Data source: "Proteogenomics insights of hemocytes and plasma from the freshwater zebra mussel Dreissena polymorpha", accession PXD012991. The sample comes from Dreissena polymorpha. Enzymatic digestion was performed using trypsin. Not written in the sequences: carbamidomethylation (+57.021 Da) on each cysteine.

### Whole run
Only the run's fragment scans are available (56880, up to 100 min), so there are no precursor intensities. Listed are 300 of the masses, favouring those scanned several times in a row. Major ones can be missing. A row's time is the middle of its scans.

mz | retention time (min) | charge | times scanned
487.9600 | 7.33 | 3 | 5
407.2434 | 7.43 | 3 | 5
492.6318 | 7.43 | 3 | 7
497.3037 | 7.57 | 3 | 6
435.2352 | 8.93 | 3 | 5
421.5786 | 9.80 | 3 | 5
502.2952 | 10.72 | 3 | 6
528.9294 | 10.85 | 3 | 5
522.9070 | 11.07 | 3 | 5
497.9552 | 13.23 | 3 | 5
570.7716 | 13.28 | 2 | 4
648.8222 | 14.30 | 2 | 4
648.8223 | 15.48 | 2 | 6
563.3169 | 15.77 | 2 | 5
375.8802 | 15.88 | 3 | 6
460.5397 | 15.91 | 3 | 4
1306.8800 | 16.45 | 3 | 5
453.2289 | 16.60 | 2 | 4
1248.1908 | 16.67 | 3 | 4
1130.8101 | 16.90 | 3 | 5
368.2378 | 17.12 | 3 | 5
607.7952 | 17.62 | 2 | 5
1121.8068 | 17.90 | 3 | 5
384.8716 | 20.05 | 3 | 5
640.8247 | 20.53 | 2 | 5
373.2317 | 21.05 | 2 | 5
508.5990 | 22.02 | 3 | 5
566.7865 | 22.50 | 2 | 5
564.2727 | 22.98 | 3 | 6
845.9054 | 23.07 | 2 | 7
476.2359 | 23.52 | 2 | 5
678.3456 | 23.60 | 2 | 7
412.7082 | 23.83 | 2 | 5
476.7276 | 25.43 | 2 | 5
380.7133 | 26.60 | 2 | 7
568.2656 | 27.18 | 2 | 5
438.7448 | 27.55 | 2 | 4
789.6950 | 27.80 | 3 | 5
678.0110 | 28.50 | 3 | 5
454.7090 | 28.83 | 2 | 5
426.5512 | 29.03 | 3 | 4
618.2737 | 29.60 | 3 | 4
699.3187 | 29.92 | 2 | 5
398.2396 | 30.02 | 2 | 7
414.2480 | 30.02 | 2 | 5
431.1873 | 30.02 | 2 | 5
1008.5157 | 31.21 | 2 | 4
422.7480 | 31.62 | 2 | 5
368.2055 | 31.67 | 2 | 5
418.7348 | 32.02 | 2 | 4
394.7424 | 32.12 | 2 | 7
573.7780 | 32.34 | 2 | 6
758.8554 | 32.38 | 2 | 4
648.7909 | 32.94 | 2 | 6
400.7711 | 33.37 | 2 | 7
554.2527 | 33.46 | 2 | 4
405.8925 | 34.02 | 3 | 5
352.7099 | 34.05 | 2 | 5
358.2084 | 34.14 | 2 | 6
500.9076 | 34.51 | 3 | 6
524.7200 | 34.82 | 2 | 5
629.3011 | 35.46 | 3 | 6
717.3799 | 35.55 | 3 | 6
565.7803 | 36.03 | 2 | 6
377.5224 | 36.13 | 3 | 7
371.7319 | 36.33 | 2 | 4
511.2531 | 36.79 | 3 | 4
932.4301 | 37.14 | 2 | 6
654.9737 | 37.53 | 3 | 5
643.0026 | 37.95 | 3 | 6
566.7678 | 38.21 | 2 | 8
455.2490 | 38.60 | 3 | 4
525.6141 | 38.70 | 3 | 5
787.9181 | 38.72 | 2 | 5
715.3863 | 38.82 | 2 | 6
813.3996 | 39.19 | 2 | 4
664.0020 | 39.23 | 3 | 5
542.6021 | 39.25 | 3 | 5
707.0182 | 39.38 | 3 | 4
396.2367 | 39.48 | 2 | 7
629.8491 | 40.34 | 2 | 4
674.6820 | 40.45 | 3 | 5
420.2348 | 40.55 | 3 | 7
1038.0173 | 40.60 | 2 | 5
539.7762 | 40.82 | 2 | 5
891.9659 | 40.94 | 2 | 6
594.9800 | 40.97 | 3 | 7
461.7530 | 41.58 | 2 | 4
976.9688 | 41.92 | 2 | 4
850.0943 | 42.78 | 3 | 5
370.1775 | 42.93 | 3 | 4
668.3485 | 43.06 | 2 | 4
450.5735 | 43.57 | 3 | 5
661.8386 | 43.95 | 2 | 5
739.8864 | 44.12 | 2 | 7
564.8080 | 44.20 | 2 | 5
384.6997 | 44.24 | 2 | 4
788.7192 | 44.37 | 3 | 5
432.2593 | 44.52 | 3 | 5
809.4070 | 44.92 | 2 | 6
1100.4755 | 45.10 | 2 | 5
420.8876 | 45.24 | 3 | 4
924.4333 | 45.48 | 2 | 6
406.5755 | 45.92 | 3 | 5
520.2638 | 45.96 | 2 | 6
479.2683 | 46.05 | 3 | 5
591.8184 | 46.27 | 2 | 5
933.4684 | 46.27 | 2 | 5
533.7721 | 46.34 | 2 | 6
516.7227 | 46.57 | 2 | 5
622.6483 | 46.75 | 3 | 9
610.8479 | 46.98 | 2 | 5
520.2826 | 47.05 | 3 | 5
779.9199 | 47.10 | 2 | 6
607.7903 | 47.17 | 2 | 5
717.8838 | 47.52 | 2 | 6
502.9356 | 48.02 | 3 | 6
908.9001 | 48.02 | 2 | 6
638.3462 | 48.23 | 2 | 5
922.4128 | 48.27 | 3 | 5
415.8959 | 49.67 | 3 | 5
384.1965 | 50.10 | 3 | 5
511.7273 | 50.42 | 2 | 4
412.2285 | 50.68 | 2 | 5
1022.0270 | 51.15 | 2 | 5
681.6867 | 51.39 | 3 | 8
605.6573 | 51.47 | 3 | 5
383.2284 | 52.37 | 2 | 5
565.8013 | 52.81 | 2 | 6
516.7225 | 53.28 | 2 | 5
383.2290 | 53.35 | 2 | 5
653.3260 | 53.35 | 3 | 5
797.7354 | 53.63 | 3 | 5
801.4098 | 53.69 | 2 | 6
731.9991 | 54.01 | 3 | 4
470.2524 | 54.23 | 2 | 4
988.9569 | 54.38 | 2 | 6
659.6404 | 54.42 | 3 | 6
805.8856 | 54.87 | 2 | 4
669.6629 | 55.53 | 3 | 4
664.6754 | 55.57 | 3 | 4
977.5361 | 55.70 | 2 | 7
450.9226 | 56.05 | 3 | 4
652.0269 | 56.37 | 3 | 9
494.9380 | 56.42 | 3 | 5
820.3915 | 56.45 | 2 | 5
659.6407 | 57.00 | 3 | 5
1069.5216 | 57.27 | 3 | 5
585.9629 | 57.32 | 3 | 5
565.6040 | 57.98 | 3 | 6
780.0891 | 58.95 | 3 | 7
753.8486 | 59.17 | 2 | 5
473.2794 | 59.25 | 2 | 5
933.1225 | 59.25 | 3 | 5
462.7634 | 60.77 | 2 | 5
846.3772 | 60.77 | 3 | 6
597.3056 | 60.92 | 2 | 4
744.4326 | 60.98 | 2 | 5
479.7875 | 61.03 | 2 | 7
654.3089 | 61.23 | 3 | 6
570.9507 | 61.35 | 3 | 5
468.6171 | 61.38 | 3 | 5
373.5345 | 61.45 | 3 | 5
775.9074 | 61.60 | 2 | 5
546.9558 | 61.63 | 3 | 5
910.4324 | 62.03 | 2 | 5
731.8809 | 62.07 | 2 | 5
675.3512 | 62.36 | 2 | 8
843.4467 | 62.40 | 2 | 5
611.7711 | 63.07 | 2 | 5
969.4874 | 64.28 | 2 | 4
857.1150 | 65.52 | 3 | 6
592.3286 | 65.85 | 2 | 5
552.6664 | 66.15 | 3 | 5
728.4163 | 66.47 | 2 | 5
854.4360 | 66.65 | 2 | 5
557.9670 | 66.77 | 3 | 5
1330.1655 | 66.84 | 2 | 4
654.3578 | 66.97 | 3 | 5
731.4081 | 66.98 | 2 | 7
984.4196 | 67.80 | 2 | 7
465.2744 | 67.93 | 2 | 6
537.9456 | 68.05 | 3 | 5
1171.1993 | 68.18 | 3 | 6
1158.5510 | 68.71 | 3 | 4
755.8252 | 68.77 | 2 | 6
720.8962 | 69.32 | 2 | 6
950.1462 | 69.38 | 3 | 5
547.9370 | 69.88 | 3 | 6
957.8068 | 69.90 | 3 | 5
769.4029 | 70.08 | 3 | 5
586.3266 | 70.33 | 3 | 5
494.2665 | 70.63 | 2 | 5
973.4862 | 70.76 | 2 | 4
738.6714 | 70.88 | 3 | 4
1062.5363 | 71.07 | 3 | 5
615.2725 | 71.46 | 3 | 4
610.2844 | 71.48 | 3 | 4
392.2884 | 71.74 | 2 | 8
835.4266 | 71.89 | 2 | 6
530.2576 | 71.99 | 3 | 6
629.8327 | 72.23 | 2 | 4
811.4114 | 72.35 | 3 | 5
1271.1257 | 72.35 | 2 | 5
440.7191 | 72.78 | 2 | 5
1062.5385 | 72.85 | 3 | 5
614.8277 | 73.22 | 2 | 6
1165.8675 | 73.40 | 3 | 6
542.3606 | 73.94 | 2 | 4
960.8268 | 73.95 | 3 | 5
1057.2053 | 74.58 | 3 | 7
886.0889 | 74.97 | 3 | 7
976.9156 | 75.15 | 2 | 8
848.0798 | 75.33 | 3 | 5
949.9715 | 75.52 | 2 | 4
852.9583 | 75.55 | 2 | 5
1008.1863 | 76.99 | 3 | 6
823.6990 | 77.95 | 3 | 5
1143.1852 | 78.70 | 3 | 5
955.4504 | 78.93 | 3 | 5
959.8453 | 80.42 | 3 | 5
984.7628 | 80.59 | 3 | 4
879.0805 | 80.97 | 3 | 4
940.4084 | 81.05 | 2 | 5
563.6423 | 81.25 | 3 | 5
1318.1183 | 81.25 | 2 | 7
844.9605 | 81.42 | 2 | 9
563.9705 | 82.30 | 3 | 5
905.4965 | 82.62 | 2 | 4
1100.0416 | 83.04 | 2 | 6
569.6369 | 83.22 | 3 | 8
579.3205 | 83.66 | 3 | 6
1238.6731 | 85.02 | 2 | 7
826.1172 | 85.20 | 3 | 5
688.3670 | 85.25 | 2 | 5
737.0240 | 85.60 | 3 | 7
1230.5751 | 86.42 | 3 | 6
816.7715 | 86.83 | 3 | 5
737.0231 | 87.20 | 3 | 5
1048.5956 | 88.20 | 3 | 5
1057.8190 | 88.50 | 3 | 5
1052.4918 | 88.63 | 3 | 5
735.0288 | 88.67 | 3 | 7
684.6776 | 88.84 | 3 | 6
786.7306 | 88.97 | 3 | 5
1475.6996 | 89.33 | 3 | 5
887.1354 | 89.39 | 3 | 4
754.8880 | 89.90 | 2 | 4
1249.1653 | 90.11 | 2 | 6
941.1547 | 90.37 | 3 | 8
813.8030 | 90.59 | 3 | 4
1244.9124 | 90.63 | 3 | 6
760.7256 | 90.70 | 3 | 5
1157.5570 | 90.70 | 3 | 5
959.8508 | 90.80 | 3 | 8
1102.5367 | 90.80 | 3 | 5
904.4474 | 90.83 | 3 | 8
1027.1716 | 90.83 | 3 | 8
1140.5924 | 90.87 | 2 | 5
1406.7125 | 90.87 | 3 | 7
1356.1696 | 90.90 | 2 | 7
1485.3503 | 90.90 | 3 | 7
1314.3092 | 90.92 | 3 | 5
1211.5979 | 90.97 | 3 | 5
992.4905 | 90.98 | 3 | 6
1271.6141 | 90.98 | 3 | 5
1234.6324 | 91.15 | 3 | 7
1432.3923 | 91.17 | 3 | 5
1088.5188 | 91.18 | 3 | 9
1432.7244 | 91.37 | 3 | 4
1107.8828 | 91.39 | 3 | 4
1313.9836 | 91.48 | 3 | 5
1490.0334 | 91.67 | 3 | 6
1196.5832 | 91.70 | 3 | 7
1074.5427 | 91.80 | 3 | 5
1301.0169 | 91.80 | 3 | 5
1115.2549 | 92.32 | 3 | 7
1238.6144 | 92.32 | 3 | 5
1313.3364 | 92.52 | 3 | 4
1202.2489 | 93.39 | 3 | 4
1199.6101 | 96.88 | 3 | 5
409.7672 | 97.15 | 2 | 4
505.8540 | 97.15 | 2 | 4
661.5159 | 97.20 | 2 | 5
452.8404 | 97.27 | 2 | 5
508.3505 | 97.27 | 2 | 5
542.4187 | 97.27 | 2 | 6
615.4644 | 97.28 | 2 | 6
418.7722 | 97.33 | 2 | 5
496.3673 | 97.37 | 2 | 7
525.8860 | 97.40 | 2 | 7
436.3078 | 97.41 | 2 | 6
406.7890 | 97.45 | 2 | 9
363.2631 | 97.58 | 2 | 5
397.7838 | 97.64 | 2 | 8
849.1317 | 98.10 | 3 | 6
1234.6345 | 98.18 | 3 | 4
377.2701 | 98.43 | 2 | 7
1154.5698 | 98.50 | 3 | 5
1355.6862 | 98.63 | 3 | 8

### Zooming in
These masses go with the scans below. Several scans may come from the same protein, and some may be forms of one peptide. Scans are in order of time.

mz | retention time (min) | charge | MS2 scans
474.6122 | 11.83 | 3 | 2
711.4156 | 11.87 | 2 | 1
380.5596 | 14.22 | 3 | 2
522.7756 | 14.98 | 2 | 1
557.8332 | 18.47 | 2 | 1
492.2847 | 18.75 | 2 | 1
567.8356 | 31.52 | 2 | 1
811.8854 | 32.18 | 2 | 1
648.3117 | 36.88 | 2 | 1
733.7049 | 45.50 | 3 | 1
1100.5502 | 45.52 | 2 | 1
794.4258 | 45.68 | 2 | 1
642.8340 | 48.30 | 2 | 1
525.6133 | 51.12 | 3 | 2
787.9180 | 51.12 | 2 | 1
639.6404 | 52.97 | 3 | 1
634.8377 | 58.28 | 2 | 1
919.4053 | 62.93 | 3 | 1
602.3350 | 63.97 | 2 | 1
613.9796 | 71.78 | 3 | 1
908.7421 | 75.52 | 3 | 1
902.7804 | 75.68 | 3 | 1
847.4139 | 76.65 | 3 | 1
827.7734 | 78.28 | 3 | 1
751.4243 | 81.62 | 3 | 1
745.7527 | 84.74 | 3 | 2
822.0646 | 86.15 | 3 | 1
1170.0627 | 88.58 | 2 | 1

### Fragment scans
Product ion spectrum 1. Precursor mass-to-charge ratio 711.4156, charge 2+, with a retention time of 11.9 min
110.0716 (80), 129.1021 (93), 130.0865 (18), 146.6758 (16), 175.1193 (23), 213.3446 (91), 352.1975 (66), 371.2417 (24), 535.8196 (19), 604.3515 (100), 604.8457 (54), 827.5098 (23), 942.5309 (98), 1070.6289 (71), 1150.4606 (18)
Match: TLHKDQVTKPVR, probability 99%
Source protein: Mitochondria-eating protein C-terminal domain-containing protein (DPMN_105756, A0A9D4QHR6)
Peak labels: 175.1193 -> y1, 371.2417 -> y3, 827.5098 -> y7, 942.5309 -> y8, 1070.6289 -> y9, 535.8196 -> y9^2+, 604.3515 -> y10^2+, 352.1975 -> b3, 110.0716 -> imm. H

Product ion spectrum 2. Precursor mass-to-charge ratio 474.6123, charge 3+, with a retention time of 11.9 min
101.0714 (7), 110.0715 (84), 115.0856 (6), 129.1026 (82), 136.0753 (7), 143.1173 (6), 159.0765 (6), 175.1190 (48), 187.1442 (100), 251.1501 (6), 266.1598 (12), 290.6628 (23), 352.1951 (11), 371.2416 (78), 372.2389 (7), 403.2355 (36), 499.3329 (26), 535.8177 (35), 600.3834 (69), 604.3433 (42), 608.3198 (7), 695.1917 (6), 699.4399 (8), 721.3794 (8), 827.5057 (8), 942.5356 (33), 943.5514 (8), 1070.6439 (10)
Same neutral mass as scan 1, at another charge and at about the same time. Shared peaks include that scan's b3, y1, y3, y7, y8, y9, y9^2+ and y10^2+.
Match: TLHKDQVTKPVR, probability 99%
Source protein: Mitochondria-eating protein C-terminal domain-containing protein (DPMN_105756, A0A9D4QHR6)
Peak labels: 175.1190 -> y1, 371.2416 -> y3, 499.3329 -> y4, 600.3834 -> y5, 699.4399 -> y6, 827.5057 -> y7, 942.5356 -> y8, 1070.6439 -> y9, 535.8177 -> y9^2+, 604.3433 -> y10^2+, 403.2355 -> y10^3+, 352.1951 -> b3, 187.1442 -> a2, 251.1501 -> internal LH, 266.1598 -> internal HK, 101.0714 -> imm. Q, 110.0715 -> imm. H

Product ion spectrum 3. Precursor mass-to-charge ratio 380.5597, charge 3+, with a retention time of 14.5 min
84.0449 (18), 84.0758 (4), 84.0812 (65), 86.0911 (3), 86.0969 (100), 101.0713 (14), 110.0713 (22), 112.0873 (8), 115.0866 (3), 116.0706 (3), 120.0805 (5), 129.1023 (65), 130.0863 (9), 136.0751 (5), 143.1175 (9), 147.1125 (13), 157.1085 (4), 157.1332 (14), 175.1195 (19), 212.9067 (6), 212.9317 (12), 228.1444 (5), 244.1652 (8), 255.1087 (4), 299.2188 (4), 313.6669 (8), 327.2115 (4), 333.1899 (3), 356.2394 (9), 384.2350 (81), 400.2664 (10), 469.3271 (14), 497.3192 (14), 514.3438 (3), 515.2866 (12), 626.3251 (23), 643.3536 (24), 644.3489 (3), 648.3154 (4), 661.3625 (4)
Match: RAVGLQDRPK, probability 99%
Source protein: Uncharacterized protein (DPMN_027131, A0A9D4LUP3)
Peak labels: 147.1125 -> y1, 244.1652 -> y2, 400.2664 -> y3, 643.3536 -> y5, 228.1444 -> b2, 327.2115 -> b3, 384.2350 -> b4, 497.3192 -> b5, 129.1023 -> y1-18, 130.0863 -> y1-17, 626.3251 -> y5-17, 313.6669 -> y5-17^2+, 299.2188 -> a3, 356.2394 -> a4, 469.3271 -> a5, 84.0449 -> imm. Q-17, 84.0812 -> imm. K-17, 86.0969 -> imm. L/I, 101.0713 -> imm. Q, 112.0873 -> imm. R-17

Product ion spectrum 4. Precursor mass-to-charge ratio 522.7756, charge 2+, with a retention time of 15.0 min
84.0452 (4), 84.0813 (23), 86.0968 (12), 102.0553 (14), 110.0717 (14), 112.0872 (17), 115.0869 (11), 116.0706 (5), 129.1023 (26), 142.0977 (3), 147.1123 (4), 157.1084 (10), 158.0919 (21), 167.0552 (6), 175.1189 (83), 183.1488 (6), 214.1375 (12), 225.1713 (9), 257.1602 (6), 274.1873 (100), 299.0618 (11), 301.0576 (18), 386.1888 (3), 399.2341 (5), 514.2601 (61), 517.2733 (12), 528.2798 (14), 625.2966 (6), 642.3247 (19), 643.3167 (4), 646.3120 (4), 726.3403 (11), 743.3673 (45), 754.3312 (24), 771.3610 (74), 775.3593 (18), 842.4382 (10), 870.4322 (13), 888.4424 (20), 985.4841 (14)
Match: RLEENEVR, probability 99%
Source protein: MSP domain-containing protein (DPMN_178182, A0A9D4IJM6)
Peak labels: 175.1189 -> y1, 274.1873 -> y2, 517.2733 -> y4, 646.3120 -> y5, 775.3593 -> y6, 888.4424 -> y7, 399.2341 -> b3, 528.2798 -> b4, 642.3247 -> b5, 771.3610 -> b6, 386.1888 -> b6^2+, 870.4322 -> b7, 157.1084 -> y1-18, 158.0919 -> y1-17, 257.1602 -> y2-17, 625.2966 -> b5-17, 754.3312 -> b6-17, 743.3673 -> a6, 842.4382 -> a7, 514.2601 -> prec-17^2+, 84.0452 -> imm. E-18, 86.0968 -> imm. L/I, 102.0553 -> imm. E, 112.0872 -> imm. R-17

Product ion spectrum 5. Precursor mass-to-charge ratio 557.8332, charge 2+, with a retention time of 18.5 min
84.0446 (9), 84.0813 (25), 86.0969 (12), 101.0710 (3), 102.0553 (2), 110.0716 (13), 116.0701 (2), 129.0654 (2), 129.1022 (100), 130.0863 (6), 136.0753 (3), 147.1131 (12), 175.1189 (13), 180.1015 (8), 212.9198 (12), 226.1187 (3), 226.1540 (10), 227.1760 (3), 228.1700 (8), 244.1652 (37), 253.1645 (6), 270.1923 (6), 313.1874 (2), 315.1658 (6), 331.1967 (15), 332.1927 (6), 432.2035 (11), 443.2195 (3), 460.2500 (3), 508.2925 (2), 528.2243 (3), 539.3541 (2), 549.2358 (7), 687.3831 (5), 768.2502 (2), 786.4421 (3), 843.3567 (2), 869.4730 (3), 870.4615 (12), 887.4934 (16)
Match: VKTVNIQANK, probability 99%
Source protein: Uncharacterized protein (DPMN_099622, A0A9D4R8C5)
Peak labels: 147.1131 -> y1, 332.1927 -> y3, 460.2500 -> y4, 687.3831 -> y6, 786.4421 -> y7, 887.4934 -> y8, 508.2925 -> y9^2+, 228.1700 -> b2, 129.1022 -> y1-18, 130.0863 -> y1-17, 315.1658 -> y3-17, 443.2195 -> y4-17, 869.4730 -> y8-18, 870.4615 -> y8-17, 313.1874 -> internal IQA, 84.0446 -> imm. Q-17, 84.0813 -> imm. K-17, 86.0969 -> imm. L/I, 101.0710 -> imm. Q

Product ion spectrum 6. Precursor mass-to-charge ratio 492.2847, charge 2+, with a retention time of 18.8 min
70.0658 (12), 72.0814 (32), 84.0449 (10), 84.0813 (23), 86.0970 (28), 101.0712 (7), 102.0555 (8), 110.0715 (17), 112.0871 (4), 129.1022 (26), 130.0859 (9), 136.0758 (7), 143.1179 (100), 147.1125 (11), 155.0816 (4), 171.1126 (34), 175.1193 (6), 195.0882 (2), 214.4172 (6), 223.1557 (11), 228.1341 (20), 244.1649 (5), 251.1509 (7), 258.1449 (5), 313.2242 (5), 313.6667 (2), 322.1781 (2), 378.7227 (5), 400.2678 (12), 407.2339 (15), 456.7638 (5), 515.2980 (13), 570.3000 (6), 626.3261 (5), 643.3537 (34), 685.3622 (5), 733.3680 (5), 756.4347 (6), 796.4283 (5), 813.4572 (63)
Against scan 3, this peptide measures about 156.10 Da lighter. Recurring here: scan 3's y1, y2, y3 and y5. Moved by the same mass: that scan's b3 to 171.1126 (b2 here), b4 to 228.1341 (b3 here).
Match: AVGLQDRPK, probability 99%
Source protein: Uncharacterized protein (DPMN_027131, A0A9D4LUP3)
Peak labels: 147.1125 -> y1, 244.1649 -> y2, 400.2678 -> y3, 515.2980 -> y4, 643.3537 -> y5, 322.1781 -> y5^2+, 756.4347 -> y6, 378.7227 -> y6^2+, 813.4572 -> y7, 407.2339 -> y7^2+, 456.7638 -> y8^2+, 171.1126 -> b2, 228.1341 -> b3, 129.1022 -> y1-18, 130.0859 -> y1-17, 626.3261 -> y5-17, 313.6667 -> y5-17^2+, 796.4283 -> y7-17, 143.1179 -> a2, 70.0658 -> imm. P, 72.0814 -> imm. V, 84.0449 -> imm. Q-17, 84.0813 -> imm. K-17, 86.0970 -> imm. L/I, 101.0712 -> imm. Q, 112.0871 -> imm. R-17

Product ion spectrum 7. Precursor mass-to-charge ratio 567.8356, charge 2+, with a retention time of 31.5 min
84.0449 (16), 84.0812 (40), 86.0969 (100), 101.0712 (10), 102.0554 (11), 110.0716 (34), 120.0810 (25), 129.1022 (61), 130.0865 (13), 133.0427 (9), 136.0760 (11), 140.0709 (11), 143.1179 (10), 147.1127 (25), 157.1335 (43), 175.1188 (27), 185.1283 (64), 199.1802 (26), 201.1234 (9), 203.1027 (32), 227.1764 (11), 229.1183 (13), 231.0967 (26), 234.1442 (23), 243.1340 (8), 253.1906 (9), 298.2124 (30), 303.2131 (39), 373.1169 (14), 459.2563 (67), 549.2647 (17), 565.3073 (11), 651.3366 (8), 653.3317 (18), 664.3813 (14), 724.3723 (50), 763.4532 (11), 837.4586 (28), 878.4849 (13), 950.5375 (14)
Match: ALLIAGHPGTGK, probability 99%
Source protein: RuvB-like helicase (DPMN_053631, A0A9D4CNQ9)
Peak labels: 147.1127 -> y1, 459.2563 -> y5, 653.3317 -> y7, 724.3723 -> y8, 837.4586 -> y9, 950.5375 -> y10, 185.1283 -> b2, 298.2124 -> b3, 129.1022 -> y1-18, 130.0865 -> y1-17, 157.1335 -> a2, 199.1802 -> internal LL-28, 227.1764 -> internal LL, 84.0812 -> imm. K-17, 86.0969 -> imm. L/I, 110.0716 -> imm. H

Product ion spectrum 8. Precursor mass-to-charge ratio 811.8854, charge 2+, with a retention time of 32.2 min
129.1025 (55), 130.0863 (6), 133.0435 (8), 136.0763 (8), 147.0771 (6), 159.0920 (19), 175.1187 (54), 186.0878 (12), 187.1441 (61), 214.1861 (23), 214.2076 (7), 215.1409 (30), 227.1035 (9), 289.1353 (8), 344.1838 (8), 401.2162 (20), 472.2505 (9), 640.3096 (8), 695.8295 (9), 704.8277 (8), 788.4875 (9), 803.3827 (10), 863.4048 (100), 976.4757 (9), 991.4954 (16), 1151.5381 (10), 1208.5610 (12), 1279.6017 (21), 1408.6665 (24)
Match: TIEAGCKPYMAPER, probability 99%
Source protein: mitogen-activated protein kinase kinase (DPMN_024512, A0A9D4LP16)
Peak labels: 175.1187 -> y1, 401.2162 -> y3, 472.2505 -> y4, 863.4048 -> y7, 991.4954 -> y8, 1208.5610 -> y10, 1279.6017 -> y11, 640.3096 -> y11^2+, 1408.6665 -> y12, 704.8277 -> y12^2+, 215.1409 -> b2, 344.1838 -> b3, 1151.5381 -> b10, 695.8295 -> y12-18^2+, 187.1441 -> a2, 803.3827 -> prec-17^2+, 227.1035 -> internal PE, 289.1353 -> internal CK, 133.0435 -> imm. C(cam), 136.0763 -> imm. Y

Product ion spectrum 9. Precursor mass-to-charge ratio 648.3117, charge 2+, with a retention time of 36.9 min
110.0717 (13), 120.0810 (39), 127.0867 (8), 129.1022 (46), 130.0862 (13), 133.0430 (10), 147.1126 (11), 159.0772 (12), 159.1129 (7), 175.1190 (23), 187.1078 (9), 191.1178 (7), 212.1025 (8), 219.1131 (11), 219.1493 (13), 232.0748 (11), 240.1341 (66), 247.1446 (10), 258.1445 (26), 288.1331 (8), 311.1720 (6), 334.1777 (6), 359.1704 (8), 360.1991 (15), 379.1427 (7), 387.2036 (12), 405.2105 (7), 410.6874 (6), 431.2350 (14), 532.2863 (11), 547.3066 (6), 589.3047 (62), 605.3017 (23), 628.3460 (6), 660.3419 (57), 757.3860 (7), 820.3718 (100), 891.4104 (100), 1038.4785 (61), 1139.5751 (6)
Match: ASVFACAGTAGQR, probability 99%
Source protein: Aldehyde dehydrogenase domain-containing protein (DPMN_106392, A0A9D4K4W7)
Peak labels: 175.1190 -> y1, 360.1991 -> y3, 431.2350 -> y4, 532.2863 -> y5, 589.3047 -> y6, 660.3419 -> y7, 820.3718 -> y8, 410.6874 -> y8^2+, 891.4104 -> y9, 1038.4785 -> y10, 159.0772 -> b2, 258.1445 -> b3, 405.2105 -> b4, 240.1341 -> b3-18, 387.2036 -> b4-18, 159.1129 -> internal SV-28, 187.1078 -> internal SV, 191.1178 -> internal FA-28, 219.1131 -> internal FA, 219.1493 -> internal VF-28, 232.0748 -> internal AC, 247.1446 -> internal VF, 334.1777 -> internal SVF, 379.1427 -> internal FAC, 120.0810 -> imm. F, 133.0430 -> imm. C(cam)

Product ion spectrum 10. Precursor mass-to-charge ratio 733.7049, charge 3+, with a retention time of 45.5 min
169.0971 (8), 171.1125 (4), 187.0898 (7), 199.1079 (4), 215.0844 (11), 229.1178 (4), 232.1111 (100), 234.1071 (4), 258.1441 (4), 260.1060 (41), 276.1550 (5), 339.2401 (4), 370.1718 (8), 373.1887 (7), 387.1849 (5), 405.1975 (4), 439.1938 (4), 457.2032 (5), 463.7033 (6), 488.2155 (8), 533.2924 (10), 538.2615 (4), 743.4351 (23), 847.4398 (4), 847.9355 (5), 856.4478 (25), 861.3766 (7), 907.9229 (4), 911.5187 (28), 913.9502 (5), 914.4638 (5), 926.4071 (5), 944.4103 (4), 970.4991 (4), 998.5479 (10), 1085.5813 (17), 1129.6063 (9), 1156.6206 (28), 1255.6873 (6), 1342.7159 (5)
Match: CVLDPTGNSVASSPAPIKEEK, probability 99%
Source protein: MSP domain-containing protein (DPMN_178182, A0A9D4IJM6)
Peak labels: 276.1550 -> y2, 405.1975 -> y3, 533.2924 -> y4, 743.4351 -> y6, 911.5187 -> y8, 998.5479 -> y9, 1085.5813 -> y10, 1156.6206 -> y11, 1255.6873 -> y12, 1342.7159 -> y13, 856.4478 -> y17^2+, 913.9502 -> y18^2+, 970.4991 -> y19^2+, 260.1060 -> b2, 373.1887 -> b3, 488.2155 -> b4, 944.4103 -> b9, 258.1441 -> y2-18, 387.1849 -> y3-18, 847.4398 -> y17-18^2+, 847.9355 -> y17-17^2+, 926.4071 -> b9-18, 232.1111 -> a2, 169.0971 -> internal PA, 171.1125 -> internal VA, 199.1079 -> internal PT, 229.1178 -> internal LD, 339.2401 -> internal PIK, 370.1718 -> internal PTGN, 457.2032 -> internal PTGNS

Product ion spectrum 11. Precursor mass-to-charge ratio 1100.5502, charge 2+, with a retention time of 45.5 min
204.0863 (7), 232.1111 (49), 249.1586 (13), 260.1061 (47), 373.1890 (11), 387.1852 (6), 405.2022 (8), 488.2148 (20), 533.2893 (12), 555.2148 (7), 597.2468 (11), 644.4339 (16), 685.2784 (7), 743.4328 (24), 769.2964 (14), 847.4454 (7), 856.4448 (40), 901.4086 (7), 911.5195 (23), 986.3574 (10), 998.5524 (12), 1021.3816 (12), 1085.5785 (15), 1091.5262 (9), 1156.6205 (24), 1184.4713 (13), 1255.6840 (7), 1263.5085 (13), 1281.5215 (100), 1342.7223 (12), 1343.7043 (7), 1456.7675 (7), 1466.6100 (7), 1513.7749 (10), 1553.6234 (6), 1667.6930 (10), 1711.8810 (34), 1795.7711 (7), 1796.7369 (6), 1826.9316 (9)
Match: CVLDPTGNSVASSPAPIKEEK picked at isotope +1, probability 99%
Source protein: MSP domain-containing protein (DPMN_178182, A0A9D4IJM6)
Peak labels: 405.2022 -> y3, 533.2893 -> y4, 743.4328 -> y6, 911.5195 -> y8, 998.5524 -> y9, 1085.5785 -> y10, 1156.6205 -> y11, 1255.6840 -> y12, 1342.7223 -> y13, 1456.7675 -> y14, 1513.7749 -> y15, 1711.8810 -> y17, 856.4448 -> y17^2+, 1826.9316 -> y18, 260.1061 -> b2, 373.1890 -> b3, 488.2148 -> b4, 387.1852 -> y3-18, 847.4454 -> y17-18^2+, 232.1111 -> a2, 1091.5262 -> prec-17^2+

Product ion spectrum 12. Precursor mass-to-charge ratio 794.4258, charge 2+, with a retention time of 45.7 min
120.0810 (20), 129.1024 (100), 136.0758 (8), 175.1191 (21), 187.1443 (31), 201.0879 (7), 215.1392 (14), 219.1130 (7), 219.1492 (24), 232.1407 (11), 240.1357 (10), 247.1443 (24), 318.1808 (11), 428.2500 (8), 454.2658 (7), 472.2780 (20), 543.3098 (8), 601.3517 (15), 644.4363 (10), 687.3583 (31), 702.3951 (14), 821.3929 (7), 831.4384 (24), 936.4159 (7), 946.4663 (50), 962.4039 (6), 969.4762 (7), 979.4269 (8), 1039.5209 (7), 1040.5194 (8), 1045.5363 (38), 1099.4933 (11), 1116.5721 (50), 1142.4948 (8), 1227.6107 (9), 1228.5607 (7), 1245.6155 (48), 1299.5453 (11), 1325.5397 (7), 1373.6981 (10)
Match: TLKEAVDETPVVMR, probability 99%
Source protein: Uncharacterized protein (DPMN_027131, A0A9D4LUP3)
Peak labels: 175.1191 -> y1, 601.3517 -> y5, 702.3951 -> y6, 831.4384 -> y7, 946.4663 -> y8, 1045.5363 -> y9, 1116.5721 -> y10, 1245.6155 -> y11, 1373.6981 -> y12, 687.3583 -> y12^2+, 215.1392 -> b2, 472.2780 -> b4, 543.3098 -> b5, 1227.6107 -> y11-18, 454.2658 -> b4-18, 187.1443 -> a2, 201.0879 -> internal EA, 428.2500 -> internal KEAV

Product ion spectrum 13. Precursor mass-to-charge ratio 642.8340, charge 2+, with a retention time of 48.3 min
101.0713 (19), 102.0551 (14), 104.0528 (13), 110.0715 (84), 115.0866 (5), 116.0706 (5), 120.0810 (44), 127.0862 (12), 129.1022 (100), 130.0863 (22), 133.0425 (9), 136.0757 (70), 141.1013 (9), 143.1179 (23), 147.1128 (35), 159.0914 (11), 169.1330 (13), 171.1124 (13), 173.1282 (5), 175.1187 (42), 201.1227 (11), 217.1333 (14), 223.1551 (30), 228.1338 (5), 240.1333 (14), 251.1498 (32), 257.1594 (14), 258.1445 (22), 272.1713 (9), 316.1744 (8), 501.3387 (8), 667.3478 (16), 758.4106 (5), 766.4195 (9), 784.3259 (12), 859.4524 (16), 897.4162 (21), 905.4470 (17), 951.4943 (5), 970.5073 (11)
Match: HLM(ox)GVDDLLQK, probability 90%
Source protein: Uncharacterized protein (DPMN_099622, A0A9D4R8C5)
Peak labels: 147.1128 -> y1, 501.3387 -> y4, 251.1498 -> b2, 784.3259 -> b7, 897.4162 -> b8, 129.1022 -> y1-18, 130.0863 -> y1-17, 257.1594 -> y2-18, 258.1445 -> y2-17, 223.1551 -> a2, 101.0713 -> imm. Q, 104.0528 -> imm. M, 110.0715 -> imm. H

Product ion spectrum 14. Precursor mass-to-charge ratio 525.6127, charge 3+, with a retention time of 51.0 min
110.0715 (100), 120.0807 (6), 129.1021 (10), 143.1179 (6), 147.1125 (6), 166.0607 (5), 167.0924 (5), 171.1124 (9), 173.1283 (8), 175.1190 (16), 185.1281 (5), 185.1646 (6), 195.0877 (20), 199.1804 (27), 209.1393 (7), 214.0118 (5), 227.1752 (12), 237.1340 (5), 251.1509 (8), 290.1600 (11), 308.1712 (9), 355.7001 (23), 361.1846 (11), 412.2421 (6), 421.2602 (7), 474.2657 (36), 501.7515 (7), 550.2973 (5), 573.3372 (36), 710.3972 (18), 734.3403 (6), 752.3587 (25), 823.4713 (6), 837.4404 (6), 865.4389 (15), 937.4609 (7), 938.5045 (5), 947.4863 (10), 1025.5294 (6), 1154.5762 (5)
Match: HGLLESDIHVLGER, probability 99%
Source protein: Uncharacterized protein (DPMN_099622, A0A9D4R8C5)
Peak labels: 175.1190 -> y1, 361.1846 -> y3, 474.2657 -> y4, 573.3372 -> y5, 710.3972 -> y6, 355.7001 -> y6^2+, 823.4713 -> y7, 412.2421 -> y7^2+, 938.5045 -> y8, 1025.5294 -> y9, 1154.5762 -> y10, 195.0877 -> b2, 308.1712 -> b3, 421.2602 -> b4, 550.2973 -> b5, 752.3587 -> b7, 865.4389 -> b8, 501.7515 -> b9^2+, 290.1600 -> b3-18, 734.3403 -> b7-18, 167.0924 -> a2, 837.4404 -> a8, 143.1179 -> internal GL-28, 171.1124 -> internal GL, 199.1804 -> internal LL-28, 209.1393 -> internal HV-28, 227.1752 -> internal LL, 237.1340 -> internal HV, 251.1509 -> internal IH, 110.0715 -> imm. H

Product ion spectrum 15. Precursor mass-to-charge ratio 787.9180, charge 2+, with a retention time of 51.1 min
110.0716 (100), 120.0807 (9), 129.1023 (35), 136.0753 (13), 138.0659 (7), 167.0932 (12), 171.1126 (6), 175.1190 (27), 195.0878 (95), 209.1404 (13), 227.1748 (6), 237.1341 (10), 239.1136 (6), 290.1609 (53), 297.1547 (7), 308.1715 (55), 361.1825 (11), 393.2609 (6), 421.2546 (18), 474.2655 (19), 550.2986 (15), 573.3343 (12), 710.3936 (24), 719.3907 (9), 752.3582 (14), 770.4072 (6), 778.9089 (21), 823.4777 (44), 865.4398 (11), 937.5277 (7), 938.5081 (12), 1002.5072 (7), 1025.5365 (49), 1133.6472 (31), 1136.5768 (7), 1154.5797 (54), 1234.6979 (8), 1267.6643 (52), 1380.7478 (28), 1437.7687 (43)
The same neutral mass as scan 14, at another charge and at about the same time. Recurring here: that scan's y3, y4, y5, y6, y7, y8, y9 and y10.
Match: HGLLESDIHVLGER, probability 99%
Source protein: Uncharacterized protein (DPMN_099622, A0A9D4R8C5)
Peak labels: 175.1190 -> y1, 361.1825 -> y3, 474.2655 -> y4, 573.3343 -> y5, 710.3936 -> y6, 823.4777 -> y7, 938.5081 -> y8, 1025.5365 -> y9, 1154.5797 -> y10, 1267.6643 -> y11, 1380.7478 -> y12, 1437.7687 -> y13, 719.3907 -> y13^2+, 195.0878 -> b2, 308.1715 -> b3, 421.2546 -> b4, 550.2986 -> b5, 752.3582 -> b7, 865.4398 -> b8, 1002.5072 -> b9, 1136.5768 -> y10-18, 290.1609 -> b3-18, 167.0932 -> a2, 393.2609 -> a4, 778.9089 -> prec-18^2+, 171.1126 -> internal GL, 209.1404 -> internal HV-28, 227.1748 -> internal LL, 237.1341 -> internal HV, 110.0716 -> imm. H

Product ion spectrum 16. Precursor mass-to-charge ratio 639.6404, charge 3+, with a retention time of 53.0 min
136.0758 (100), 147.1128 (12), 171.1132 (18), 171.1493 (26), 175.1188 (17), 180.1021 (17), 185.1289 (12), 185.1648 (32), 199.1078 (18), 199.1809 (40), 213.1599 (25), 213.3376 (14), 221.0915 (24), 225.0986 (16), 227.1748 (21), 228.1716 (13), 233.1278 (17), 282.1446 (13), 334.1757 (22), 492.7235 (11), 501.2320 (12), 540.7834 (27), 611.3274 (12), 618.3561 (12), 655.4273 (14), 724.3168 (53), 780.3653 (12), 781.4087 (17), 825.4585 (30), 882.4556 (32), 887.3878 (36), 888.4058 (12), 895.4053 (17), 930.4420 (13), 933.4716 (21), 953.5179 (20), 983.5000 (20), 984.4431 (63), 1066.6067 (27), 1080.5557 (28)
Match: LIALSCDDVTSHQGWSK, probability 90%
Source protein: Thioredoxin domain-containing protein (DPMN_148507, A0A9D4F9Z3)
Peak labels: 147.1128 -> y1, 930.4420 -> y8, 227.1748 -> b2, 888.4058 -> b8, 199.1809 -> a2
Likely also present: VILQTLEGHLR (2+, m/z 639.88): 175.1188 -> y1, 213.1599 -> b2, 611.3274 -> y5, 825.4585 -> y7, 953.5179 -> y8, 1066.6067 -> y9

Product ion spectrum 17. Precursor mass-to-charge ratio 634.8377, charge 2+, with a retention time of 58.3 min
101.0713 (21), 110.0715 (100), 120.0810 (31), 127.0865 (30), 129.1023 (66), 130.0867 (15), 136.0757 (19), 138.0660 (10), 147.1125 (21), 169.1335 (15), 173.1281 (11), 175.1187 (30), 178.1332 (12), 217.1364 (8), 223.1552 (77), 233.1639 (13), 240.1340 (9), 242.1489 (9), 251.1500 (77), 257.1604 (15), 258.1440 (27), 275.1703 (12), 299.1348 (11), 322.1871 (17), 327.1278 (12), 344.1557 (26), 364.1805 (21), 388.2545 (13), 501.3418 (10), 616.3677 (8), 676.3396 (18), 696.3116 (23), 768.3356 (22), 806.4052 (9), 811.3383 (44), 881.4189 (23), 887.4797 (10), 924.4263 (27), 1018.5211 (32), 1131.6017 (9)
Compared with scan 13, the neutral mass is about 15.99 Da lighter. Shared peaks include scan 13's b2, y1 and y4. Moved by the same mass: scan 13's b7 to 768.3356, b8 to 881.4189.
Match: HLMGVDDLLQK, probability 99%
Source protein: Uncharacterized protein (DPMN_099622, A0A9D4R8C5)
Peak labels: 147.1125 -> y1, 275.1703 -> y2, 388.2545 -> y3, 501.3418 -> y4, 616.3677 -> y5, 887.4797 -> y8, 1018.5211 -> y9, 1131.6017 -> y10, 251.1500 -> b2, 768.3356 -> b7, 881.4189 -> b8, 129.1023 -> y1-18, 130.0867 -> y1-17, 257.1604 -> y2-18, 258.1440 -> y2-17, 364.1805 -> b3-18, 223.1552 -> a2, 242.1489 -> internal LQ, 101.0713 -> imm. Q, 110.0715 -> imm. H

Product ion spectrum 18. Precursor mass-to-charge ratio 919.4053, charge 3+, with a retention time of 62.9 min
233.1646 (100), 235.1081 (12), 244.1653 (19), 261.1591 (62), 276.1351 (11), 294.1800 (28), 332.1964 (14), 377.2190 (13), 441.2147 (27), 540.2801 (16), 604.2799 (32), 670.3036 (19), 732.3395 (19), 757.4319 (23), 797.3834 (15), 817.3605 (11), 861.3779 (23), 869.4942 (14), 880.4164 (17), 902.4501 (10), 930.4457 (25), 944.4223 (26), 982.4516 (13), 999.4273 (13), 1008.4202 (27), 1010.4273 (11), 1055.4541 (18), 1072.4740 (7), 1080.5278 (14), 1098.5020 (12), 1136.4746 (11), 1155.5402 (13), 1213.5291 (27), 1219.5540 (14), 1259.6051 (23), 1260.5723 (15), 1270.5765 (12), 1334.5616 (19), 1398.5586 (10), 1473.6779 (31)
Match: FLACSTHLGGTNVDFQM(ox)EQYM(ox)FK, probability 90%
Source protein: Small ribosomal subunit protein uS2 (DPMN_026449, A0A9D4REK5)
Peak labels: 294.1800 -> y2, 441.2147 -> y3, 604.2799 -> y4, 732.3395 -> y5, 861.3779 -> y6, 1008.4202 -> y7, 1136.4746 -> y8, 1398.5586 -> y10, 261.1591 -> b2, 332.1964 -> b3, 817.3605 -> b7, 930.4457 -> b8, 1473.6779 -> b14, 377.2190 -> y3-64, 540.2801 -> y4-64, 797.3834 -> y6-64, 944.4223 -> y7-64, 1072.4740 -> y8-64, 1334.5616 -> y10-64, 233.1646 -> a2, 902.4501 -> a8, 276.1351 -> internal FQ

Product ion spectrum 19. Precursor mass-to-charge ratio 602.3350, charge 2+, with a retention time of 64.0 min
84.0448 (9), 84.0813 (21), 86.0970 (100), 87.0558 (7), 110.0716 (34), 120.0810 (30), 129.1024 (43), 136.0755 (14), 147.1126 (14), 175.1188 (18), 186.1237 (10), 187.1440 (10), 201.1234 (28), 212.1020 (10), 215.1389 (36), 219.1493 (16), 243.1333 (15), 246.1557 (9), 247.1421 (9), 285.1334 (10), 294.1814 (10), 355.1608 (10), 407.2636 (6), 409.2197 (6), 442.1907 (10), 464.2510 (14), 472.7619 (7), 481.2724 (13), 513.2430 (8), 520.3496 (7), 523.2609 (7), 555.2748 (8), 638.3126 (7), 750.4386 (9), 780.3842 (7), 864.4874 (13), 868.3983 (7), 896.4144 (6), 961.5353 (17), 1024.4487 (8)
Match: IEPNTELLFK, probability 99%
Source protein: MSP domain-containing protein (DPMN_178182, A0A9D4IJM6)
Peak labels: 147.1126 -> y1, 294.1814 -> y2, 407.2636 -> y3, 520.3496 -> y4, 750.4386 -> y6, 864.4874 -> y7, 961.5353 -> y8, 481.2724 -> y8^2+, 243.1333 -> b2, 555.2748 -> b5, 129.1024 -> y1-18, 472.7619 -> y8-17^2+, 780.3842 -> b7-17, 215.1389 -> a2, 212.1020 -> internal PN, 442.1907 -> internal EPNT, 84.0448 -> imm. E-18, 84.0813 -> imm. K-17, 86.0970 -> imm. L/I, 87.0558 -> imm. N, 120.0810 -> imm. F

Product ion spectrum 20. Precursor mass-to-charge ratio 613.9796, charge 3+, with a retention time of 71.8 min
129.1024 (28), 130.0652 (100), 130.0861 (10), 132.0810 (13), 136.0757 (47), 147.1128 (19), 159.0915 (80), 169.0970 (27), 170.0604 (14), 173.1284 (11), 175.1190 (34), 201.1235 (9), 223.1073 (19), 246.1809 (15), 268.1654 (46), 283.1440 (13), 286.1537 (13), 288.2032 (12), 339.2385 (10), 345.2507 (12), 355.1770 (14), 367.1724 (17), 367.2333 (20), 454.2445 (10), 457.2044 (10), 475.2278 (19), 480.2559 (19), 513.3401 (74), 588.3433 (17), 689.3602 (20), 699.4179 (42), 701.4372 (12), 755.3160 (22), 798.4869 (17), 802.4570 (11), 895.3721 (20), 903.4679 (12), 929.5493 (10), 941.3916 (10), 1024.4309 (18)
Match: ATGHLCDWTVWPAVVK, probability 99%
Source protein: Mitochondria-eating protein C-terminal domain-containing protein (DPMN_105756, A0A9D4QHR6)
Peak labels: 147.1128 -> y1, 246.1809 -> y2, 345.2507 -> y3, 173.1284 -> y3^2+, 513.3401 -> y5, 699.4179 -> y6, 798.4869 -> y7, 367.1724 -> b4, 480.2559 -> b5, 755.3160 -> b7, 941.3916 -> b8, 129.1024 -> y1-18, 130.0861 -> y1-17, 1024.4309 -> b9-18, 268.1654 -> internal PAV, 355.1770 -> internal WPA, 367.2333 -> internal PAVV, 454.2445 -> internal VWPA, 159.0915 -> imm. W

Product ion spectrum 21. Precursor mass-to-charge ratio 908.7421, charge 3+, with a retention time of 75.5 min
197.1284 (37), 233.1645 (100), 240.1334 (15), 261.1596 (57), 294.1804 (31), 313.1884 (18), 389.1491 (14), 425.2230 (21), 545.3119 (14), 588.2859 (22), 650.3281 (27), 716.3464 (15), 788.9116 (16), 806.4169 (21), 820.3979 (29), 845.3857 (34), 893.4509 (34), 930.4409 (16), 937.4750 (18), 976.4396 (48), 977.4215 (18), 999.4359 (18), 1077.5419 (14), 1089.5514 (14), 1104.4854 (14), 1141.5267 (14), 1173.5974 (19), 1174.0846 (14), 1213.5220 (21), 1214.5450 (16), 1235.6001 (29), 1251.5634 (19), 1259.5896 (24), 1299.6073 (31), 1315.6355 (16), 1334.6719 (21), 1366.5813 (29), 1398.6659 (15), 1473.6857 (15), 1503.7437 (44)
Against scan 18, the neutral mass is about 31.99 Da lighter. The peaks in common include scan 18's b2, b8, b14 and y2. Shifted by that mass: scan 18's y7 to 976.4396, y8 to 1104.4854, y10 to 1366.5813.
Match: FLACSTHLGGTNVDFQMEQYMFK, probability 90%
Source protein: Small ribosomal subunit protein uS2 (DPMN_026449, A0A9D4REK5)
Peak labels: 294.1804 -> y2, 425.2230 -> y3, 588.2859 -> y4, 716.3464 -> y5, 845.3857 -> y6, 976.4396 -> y7, 1104.4854 -> y8, 1251.5634 -> y9, 1366.5813 -> y10, 261.1596 -> b2, 930.4409 -> b8, 1259.5896 -> b12, 1473.6857 -> b14, 233.1645 -> a2, 389.1491 -> internal QME
Likely also present: LTTPTYGDLNHLVSATM(ox)SGVTTCLR (3+, m/z 908.78): 650.3281 -> y5, 806.4169 -> y7, 893.4509 -> y8, 1299.6073 -> y12, 1398.6659 -> y13

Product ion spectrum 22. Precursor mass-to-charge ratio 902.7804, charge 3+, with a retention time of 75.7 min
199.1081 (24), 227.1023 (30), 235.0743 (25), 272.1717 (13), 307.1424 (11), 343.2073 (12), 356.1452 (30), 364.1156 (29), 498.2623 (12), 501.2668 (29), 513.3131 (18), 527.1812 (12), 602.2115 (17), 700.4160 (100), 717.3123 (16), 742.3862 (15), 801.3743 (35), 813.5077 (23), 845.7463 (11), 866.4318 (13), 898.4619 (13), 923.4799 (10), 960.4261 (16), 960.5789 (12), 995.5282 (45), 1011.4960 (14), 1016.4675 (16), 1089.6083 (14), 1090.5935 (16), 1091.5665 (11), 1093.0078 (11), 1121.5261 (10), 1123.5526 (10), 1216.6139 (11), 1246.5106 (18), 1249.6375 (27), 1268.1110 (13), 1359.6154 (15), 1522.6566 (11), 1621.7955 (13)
Match: no peptide assigned

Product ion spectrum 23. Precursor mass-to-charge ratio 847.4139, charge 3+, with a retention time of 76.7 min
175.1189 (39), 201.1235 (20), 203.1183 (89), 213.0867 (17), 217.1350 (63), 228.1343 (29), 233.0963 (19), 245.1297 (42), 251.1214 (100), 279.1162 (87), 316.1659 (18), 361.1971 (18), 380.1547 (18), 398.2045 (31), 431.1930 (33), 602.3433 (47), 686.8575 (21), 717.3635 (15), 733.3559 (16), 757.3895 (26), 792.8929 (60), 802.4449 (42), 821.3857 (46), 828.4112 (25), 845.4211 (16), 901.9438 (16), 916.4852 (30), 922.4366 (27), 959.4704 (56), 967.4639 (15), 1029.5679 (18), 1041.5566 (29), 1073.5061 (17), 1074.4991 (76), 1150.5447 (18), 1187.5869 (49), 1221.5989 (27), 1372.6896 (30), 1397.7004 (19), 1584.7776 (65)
Match: FMVQTMFAPDGKIDNQDQLWR, probability 90%
Source protein: MSP domain-containing protein (DPMN_178182, A0A9D4IJM6)
Peak labels: 175.1189 -> y1, 361.1971 -> y2, 602.3433 -> y4, 717.3635 -> y5, 845.4211 -> y6, 959.4704 -> y7, 1074.4991 -> y8, 1187.5869 -> y9, 1372.6896 -> y11, 686.8575 -> y11^2+, 1584.7776 -> y13, 792.8929 -> y13^2+, 828.4112 -> y14^2+, 901.9438 -> y15^2+, 967.4639 -> y16^2+, 279.1162 -> b2, 1073.5061 -> y18-17^2+, 251.1214 -> a2, 213.0867 -> internal PD, 228.1343 -> internal VQ, 233.0963 -> internal TM, 316.1659 -> internal FAP, 398.2045 -> internal PDGK, 431.1930 -> internal FAPD

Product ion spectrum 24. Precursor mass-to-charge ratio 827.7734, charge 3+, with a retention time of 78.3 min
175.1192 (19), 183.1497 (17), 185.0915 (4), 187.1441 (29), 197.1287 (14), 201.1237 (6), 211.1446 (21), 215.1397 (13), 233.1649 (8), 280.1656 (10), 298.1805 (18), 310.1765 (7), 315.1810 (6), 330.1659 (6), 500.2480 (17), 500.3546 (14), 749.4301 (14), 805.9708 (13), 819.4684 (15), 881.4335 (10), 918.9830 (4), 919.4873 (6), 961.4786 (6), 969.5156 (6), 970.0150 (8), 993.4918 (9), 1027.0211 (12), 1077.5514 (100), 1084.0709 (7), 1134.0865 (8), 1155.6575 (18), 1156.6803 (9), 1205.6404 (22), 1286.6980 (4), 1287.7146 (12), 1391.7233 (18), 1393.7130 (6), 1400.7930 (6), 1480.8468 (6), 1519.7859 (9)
Match: LTTLDTGFLQWKPVCYQALAR, probability 99%
Source protein: Uncharacterized protein (DPMN_107034, A0A9D4K644)
Peak labels: 175.1192 -> y1, 881.4335 -> y7, 1077.5514 -> y9, 1205.6404 -> y10, 1391.7233 -> y11, 1519.7859 -> y12, 918.9830 -> y15^2+, 969.5156 -> y16^2+, 1027.0211 -> y17^2+, 1134.0865 -> y19^2+, 215.1397 -> b2, 197.1287 -> b2-18, 187.1441 -> a2, 315.1810 -> internal WK, 330.1659 -> internal TLD, 919.4873 -> y15^2+ iso1, 970.0150 -> y16^2+ iso1

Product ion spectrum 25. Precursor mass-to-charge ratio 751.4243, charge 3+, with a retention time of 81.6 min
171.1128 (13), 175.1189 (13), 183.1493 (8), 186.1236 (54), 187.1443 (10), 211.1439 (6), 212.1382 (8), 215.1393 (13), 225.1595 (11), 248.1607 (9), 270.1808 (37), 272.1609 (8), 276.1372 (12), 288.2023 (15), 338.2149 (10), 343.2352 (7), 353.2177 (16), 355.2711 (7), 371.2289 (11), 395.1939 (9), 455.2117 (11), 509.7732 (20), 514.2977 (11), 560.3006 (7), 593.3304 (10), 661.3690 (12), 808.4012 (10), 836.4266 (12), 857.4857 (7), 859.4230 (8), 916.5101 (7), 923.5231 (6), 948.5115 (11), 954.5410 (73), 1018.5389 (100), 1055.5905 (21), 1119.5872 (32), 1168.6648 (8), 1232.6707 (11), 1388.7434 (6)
Match: GLGKPLEDILKEVHDVIM(ox)KT picked at isotope +1, probability 80%
Source protein: Uncharacterized protein (DPMN_027131, A0A9D4LUP3), if the peptide is right
Peak labels: 248.1607 -> y2, 395.1939 -> y3, 859.4230 -> y7, 948.5115 -> y16^2+, 171.1128 -> b2, 923.5231 -> b9, 916.5101 -> y16-64^2+, 338.2149 -> b4-18

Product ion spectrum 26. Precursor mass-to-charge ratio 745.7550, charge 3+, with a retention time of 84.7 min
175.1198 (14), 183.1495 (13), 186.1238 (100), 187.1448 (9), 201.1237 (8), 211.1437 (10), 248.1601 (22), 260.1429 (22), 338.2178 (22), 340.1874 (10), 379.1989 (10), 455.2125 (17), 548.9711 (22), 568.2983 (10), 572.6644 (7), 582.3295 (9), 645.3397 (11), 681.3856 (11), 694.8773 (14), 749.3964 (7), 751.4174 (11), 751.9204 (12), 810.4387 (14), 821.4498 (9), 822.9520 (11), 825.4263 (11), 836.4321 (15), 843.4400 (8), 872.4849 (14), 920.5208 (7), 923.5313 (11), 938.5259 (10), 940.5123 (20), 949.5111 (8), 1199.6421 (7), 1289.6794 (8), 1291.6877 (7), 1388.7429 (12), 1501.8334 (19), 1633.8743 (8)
Match: GLGKPLEDILKEVHDVIMKT, probability 90%
Source protein: Uncharacterized protein (DPMN_027131, A0A9D4LUP3)
Peak labels: 248.1601 -> y2, 379.1989 -> y3, 843.4400 -> y7, 1199.6421 -> y10, 940.5123 -> y16^2+, 810.4387 -> b8, 822.9520 -> b15^2+, 872.4849 -> b16^2+, 825.4263 -> y7-18, 338.2178 -> b4-18, 920.5208 -> b17-17^2+, 340.1874 -> internal PLE, 455.2125 -> internal PLED, 568.2983 -> internal PLEDI, 681.3856 -> internal PLEDIL

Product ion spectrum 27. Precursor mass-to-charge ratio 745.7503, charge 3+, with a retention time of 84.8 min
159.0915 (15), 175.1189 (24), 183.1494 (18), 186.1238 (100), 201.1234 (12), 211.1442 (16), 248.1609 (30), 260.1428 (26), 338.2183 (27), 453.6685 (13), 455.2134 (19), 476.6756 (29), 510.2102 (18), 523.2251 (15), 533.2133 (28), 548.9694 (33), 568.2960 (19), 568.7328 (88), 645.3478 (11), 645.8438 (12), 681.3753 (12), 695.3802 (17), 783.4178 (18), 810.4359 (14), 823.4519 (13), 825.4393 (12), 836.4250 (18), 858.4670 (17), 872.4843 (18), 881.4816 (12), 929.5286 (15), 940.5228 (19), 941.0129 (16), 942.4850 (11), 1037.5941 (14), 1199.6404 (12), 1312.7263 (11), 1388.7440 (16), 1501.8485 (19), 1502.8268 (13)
The same precursor as scan 26 and at about the same time. The peaks in common include scan 26's b8, b16^2+, y2, y10 and y16^2+.
Match: GLGKPLEDILKEVHDVIMKT, probability 90%
Source protein: Uncharacterized protein (DPMN_027131, A0A9D4LUP3)
Peak labels: 248.1609 -> y2, 1199.6404 -> y10, 1312.7263 -> y11, 940.5228 -> y16^2+, 810.4359 -> b8, 872.4843 -> b16^2+, 825.4393 -> y7-18, 338.2183 -> b4-18

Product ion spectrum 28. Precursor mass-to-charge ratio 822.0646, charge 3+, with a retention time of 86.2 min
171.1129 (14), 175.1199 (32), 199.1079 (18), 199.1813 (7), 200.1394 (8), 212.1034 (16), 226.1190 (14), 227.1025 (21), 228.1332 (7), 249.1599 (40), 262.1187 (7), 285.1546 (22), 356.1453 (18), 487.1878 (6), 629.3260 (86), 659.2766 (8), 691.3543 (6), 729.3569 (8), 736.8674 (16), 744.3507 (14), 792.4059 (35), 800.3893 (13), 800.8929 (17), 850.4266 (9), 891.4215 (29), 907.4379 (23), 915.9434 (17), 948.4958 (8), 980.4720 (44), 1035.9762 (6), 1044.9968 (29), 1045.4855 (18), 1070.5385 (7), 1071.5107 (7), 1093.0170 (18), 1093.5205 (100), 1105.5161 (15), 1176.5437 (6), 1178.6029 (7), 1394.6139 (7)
Match: GINLGDVFPNFNADVFDPQEGAK, probability 90%
Source protein: Thioredoxin domain-containing protein (DPMN_148507, A0A9D4F9Z3)
Peak labels: 629.3260 -> y6, 744.3507 -> y7, 891.4215 -> y8, 1105.5161 -> y10, 1176.5437 -> y11, 171.1129 -> b2, 285.1546 -> b3, 200.1394 -> y2-18, 659.2766 -> internal PNFNAD

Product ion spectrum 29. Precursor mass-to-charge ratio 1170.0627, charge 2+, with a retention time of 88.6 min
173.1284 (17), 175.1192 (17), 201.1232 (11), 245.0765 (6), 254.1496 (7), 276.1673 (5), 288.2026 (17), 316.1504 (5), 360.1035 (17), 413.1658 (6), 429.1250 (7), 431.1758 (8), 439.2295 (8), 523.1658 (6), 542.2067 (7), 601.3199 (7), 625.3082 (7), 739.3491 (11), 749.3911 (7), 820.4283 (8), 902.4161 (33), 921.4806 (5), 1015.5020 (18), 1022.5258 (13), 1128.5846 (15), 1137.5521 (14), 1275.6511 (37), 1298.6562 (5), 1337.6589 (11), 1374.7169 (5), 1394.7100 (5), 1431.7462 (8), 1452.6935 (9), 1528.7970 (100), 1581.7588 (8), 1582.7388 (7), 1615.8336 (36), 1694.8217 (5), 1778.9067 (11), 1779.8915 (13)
Match: SIDDEYSPGVFLIYNWYTR picked at isotope +1, probability 99%
Source protein: Uncharacterized protein (DPMN_107034, A0A9D4K644)
Peak labels: 175.1192 -> y1, 276.1673 -> y2, 439.2295 -> y3, 625.3082 -> y4, 739.3491 -> y5, 902.4161 -> y6, 1015.5020 -> y7, 1128.5846 -> y8, 1275.6511 -> y9, 1374.7169 -> y10, 1431.7462 -> y11, 1528.7970 -> y12, 1615.8336 -> y13, 1778.9067 -> y14, 201.1232 -> b2, 316.1504 -> b3, 431.1758 -> b4, 413.1658 -> b4-18, 542.2067 -> b5-18, 1581.7588 -> b14-18, 173.1284 -> a2, 245.0765 -> internal DE, 254.1496 -> internal PGV, 360.1035 -> internal DDE, 523.1658 -> internal DDEY

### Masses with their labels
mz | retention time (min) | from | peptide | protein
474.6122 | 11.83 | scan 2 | TLHKDQVTKPVR | Mitochondria-eating protein C-terminal domain-containing protein (A0A9D4QHR6)
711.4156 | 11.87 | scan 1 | TLHKDQVTKPVR | Mitochondria-eating protein C-terminal domain-containing protein (A0A9D4QHR6)
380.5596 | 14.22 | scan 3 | RAVGLQDRPK | Uncharacterized protein (A0A9D4LUP3)
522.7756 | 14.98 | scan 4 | RLEENEVR | MSP domain-containing protein (A0A9D4IJM6)
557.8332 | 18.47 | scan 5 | VKTVNIQANK | Uncharacterized protein (A0A9D4R8C5)
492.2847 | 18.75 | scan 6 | AVGLQDRPK | Uncharacterized protein (A0A9D4LUP3)
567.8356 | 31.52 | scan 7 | ALLIAGHPGTGK | RuvB-like helicase (A0A9D4CNQ9)
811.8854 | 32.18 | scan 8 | TIEAGCKPYMAPER | mitogen-activated protein kinase kinase (A0A9D4LP16)
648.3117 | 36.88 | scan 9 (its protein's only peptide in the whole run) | ASVFACAGTAGQR | Aldehyde dehydrogenase domain-containing protein (A0A9D4K4W7) (rests on one peptide)
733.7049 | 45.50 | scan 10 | CVLDPTGNSVASSPAPIKEEK | MSP domain-containing protein (A0A9D4IJM6)
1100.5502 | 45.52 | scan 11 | CVLDPTGNSVASSPAPIKEEK picked at isotope +1 | MSP domain-containing protein (A0A9D4IJM6)
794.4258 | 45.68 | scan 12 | TLKEAVDETPVVMR | Uncharacterized protein (A0A9D4LUP3)
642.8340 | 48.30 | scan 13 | HLM(ox)GVDDLLQK | Uncharacterized protein (A0A9D4R8C5)
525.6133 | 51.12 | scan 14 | HGLLESDIHVLGER | Uncharacterized protein (A0A9D4R8C5)
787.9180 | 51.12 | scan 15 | HGLLESDIHVLGER | Uncharacterized protein (A0A9D4R8C5)
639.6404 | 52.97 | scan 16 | LIALSCDDVTSHQGWSK | Thioredoxin domain-containing protein (A0A9D4F9Z3)
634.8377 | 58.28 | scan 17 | HLMGVDDLLQK | Uncharacterized protein (A0A9D4R8C5)
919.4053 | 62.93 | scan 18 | FLACSTHLGGTNVDFQM(ox)EQYM(ox)FK | Small ribosomal subunit protein uS2 (A0A9D4REK5)
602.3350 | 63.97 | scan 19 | IEPNTELLFK | MSP domain-containing protein (A0A9D4IJM6)
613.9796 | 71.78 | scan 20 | ATGHLCDWTVWPAVVK | Mitochondria-eating protein C-terminal domain-containing protein (A0A9D4QHR6)
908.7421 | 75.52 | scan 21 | FLACSTHLGGTNVDFQMEQYMFK | Small ribosomal subunit protein uS2 (A0A9D4REK5)
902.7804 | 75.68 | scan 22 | unknown | -
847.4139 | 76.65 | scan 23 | FMVQTMFAPDGKIDNQDQLWR | MSP domain-containing protein (A0A9D4IJM6)
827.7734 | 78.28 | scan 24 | LTTLDTGFLQWKPVCYQALAR | Uncharacterized protein (A0A9D4K644)
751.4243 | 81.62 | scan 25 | GLGKPLEDILKEVHDVIM(ox)KT picked at isotope +1 (uncertain) | Uncharacterized protein (A0A9D4LUP3), if the peptide is right
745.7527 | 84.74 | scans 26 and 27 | GLGKPLEDILKEVHDVIMKT | Uncharacterized protein (A0A9D4LUP3)
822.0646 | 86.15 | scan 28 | GINLGDVFPNFNADVFDPQEGAK | Thioredoxin domain-containing protein (A0A9D4F9Z3)
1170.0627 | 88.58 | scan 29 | SIDDEYSPGVFLIYNWYTR picked at isotope +1 | Uncharacterized protein (A0A9D4K644)

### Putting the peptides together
- Scans 1, 2 and 20: 2 peptides of Mitochondria-eating protein C-terminal domain-containing protein (DPMN_105756, A0A9D4QHR6). These scans cover residues 81-92 and 134-149 of its 163 residues.
- Scans 3, 6, 12, 26 and 27: 4 peptides of Uncharacterized protein (DPMN_027131, A0A9D4LUP3). These scans cover residues 50-63, 82-91 and 234-253 of its 253 residues. Scan 25 may belong here too.
- Scans 4, 10, 11, 19 and 23: 4 peptides of MSP domain-containing protein (DPMN_178182, A0A9D4IJM6). These scans cover residues 10-19, 88-108, 122-142 and 202-209 of its 258 residues.
- Scans 5, 13, 14, 15 and 17: 3 peptides of Uncharacterized protein (DPMN_099622, A0A9D4R8C5). These scans cover residues 14-48 of its 72 residues.
- Scans 16 and 28: 2 peptides of Thioredoxin domain-containing protein (DPMN_148507, A0A9D4F9Z3). These scans cover residues 2-24 and 72-88 of its 227 residues.
- Scans 24 and 29: 2 peptides of Uncharacterized protein (DPMN_107034, A0A9D4K644). These scans cover residues 247-286 of its 418 residues.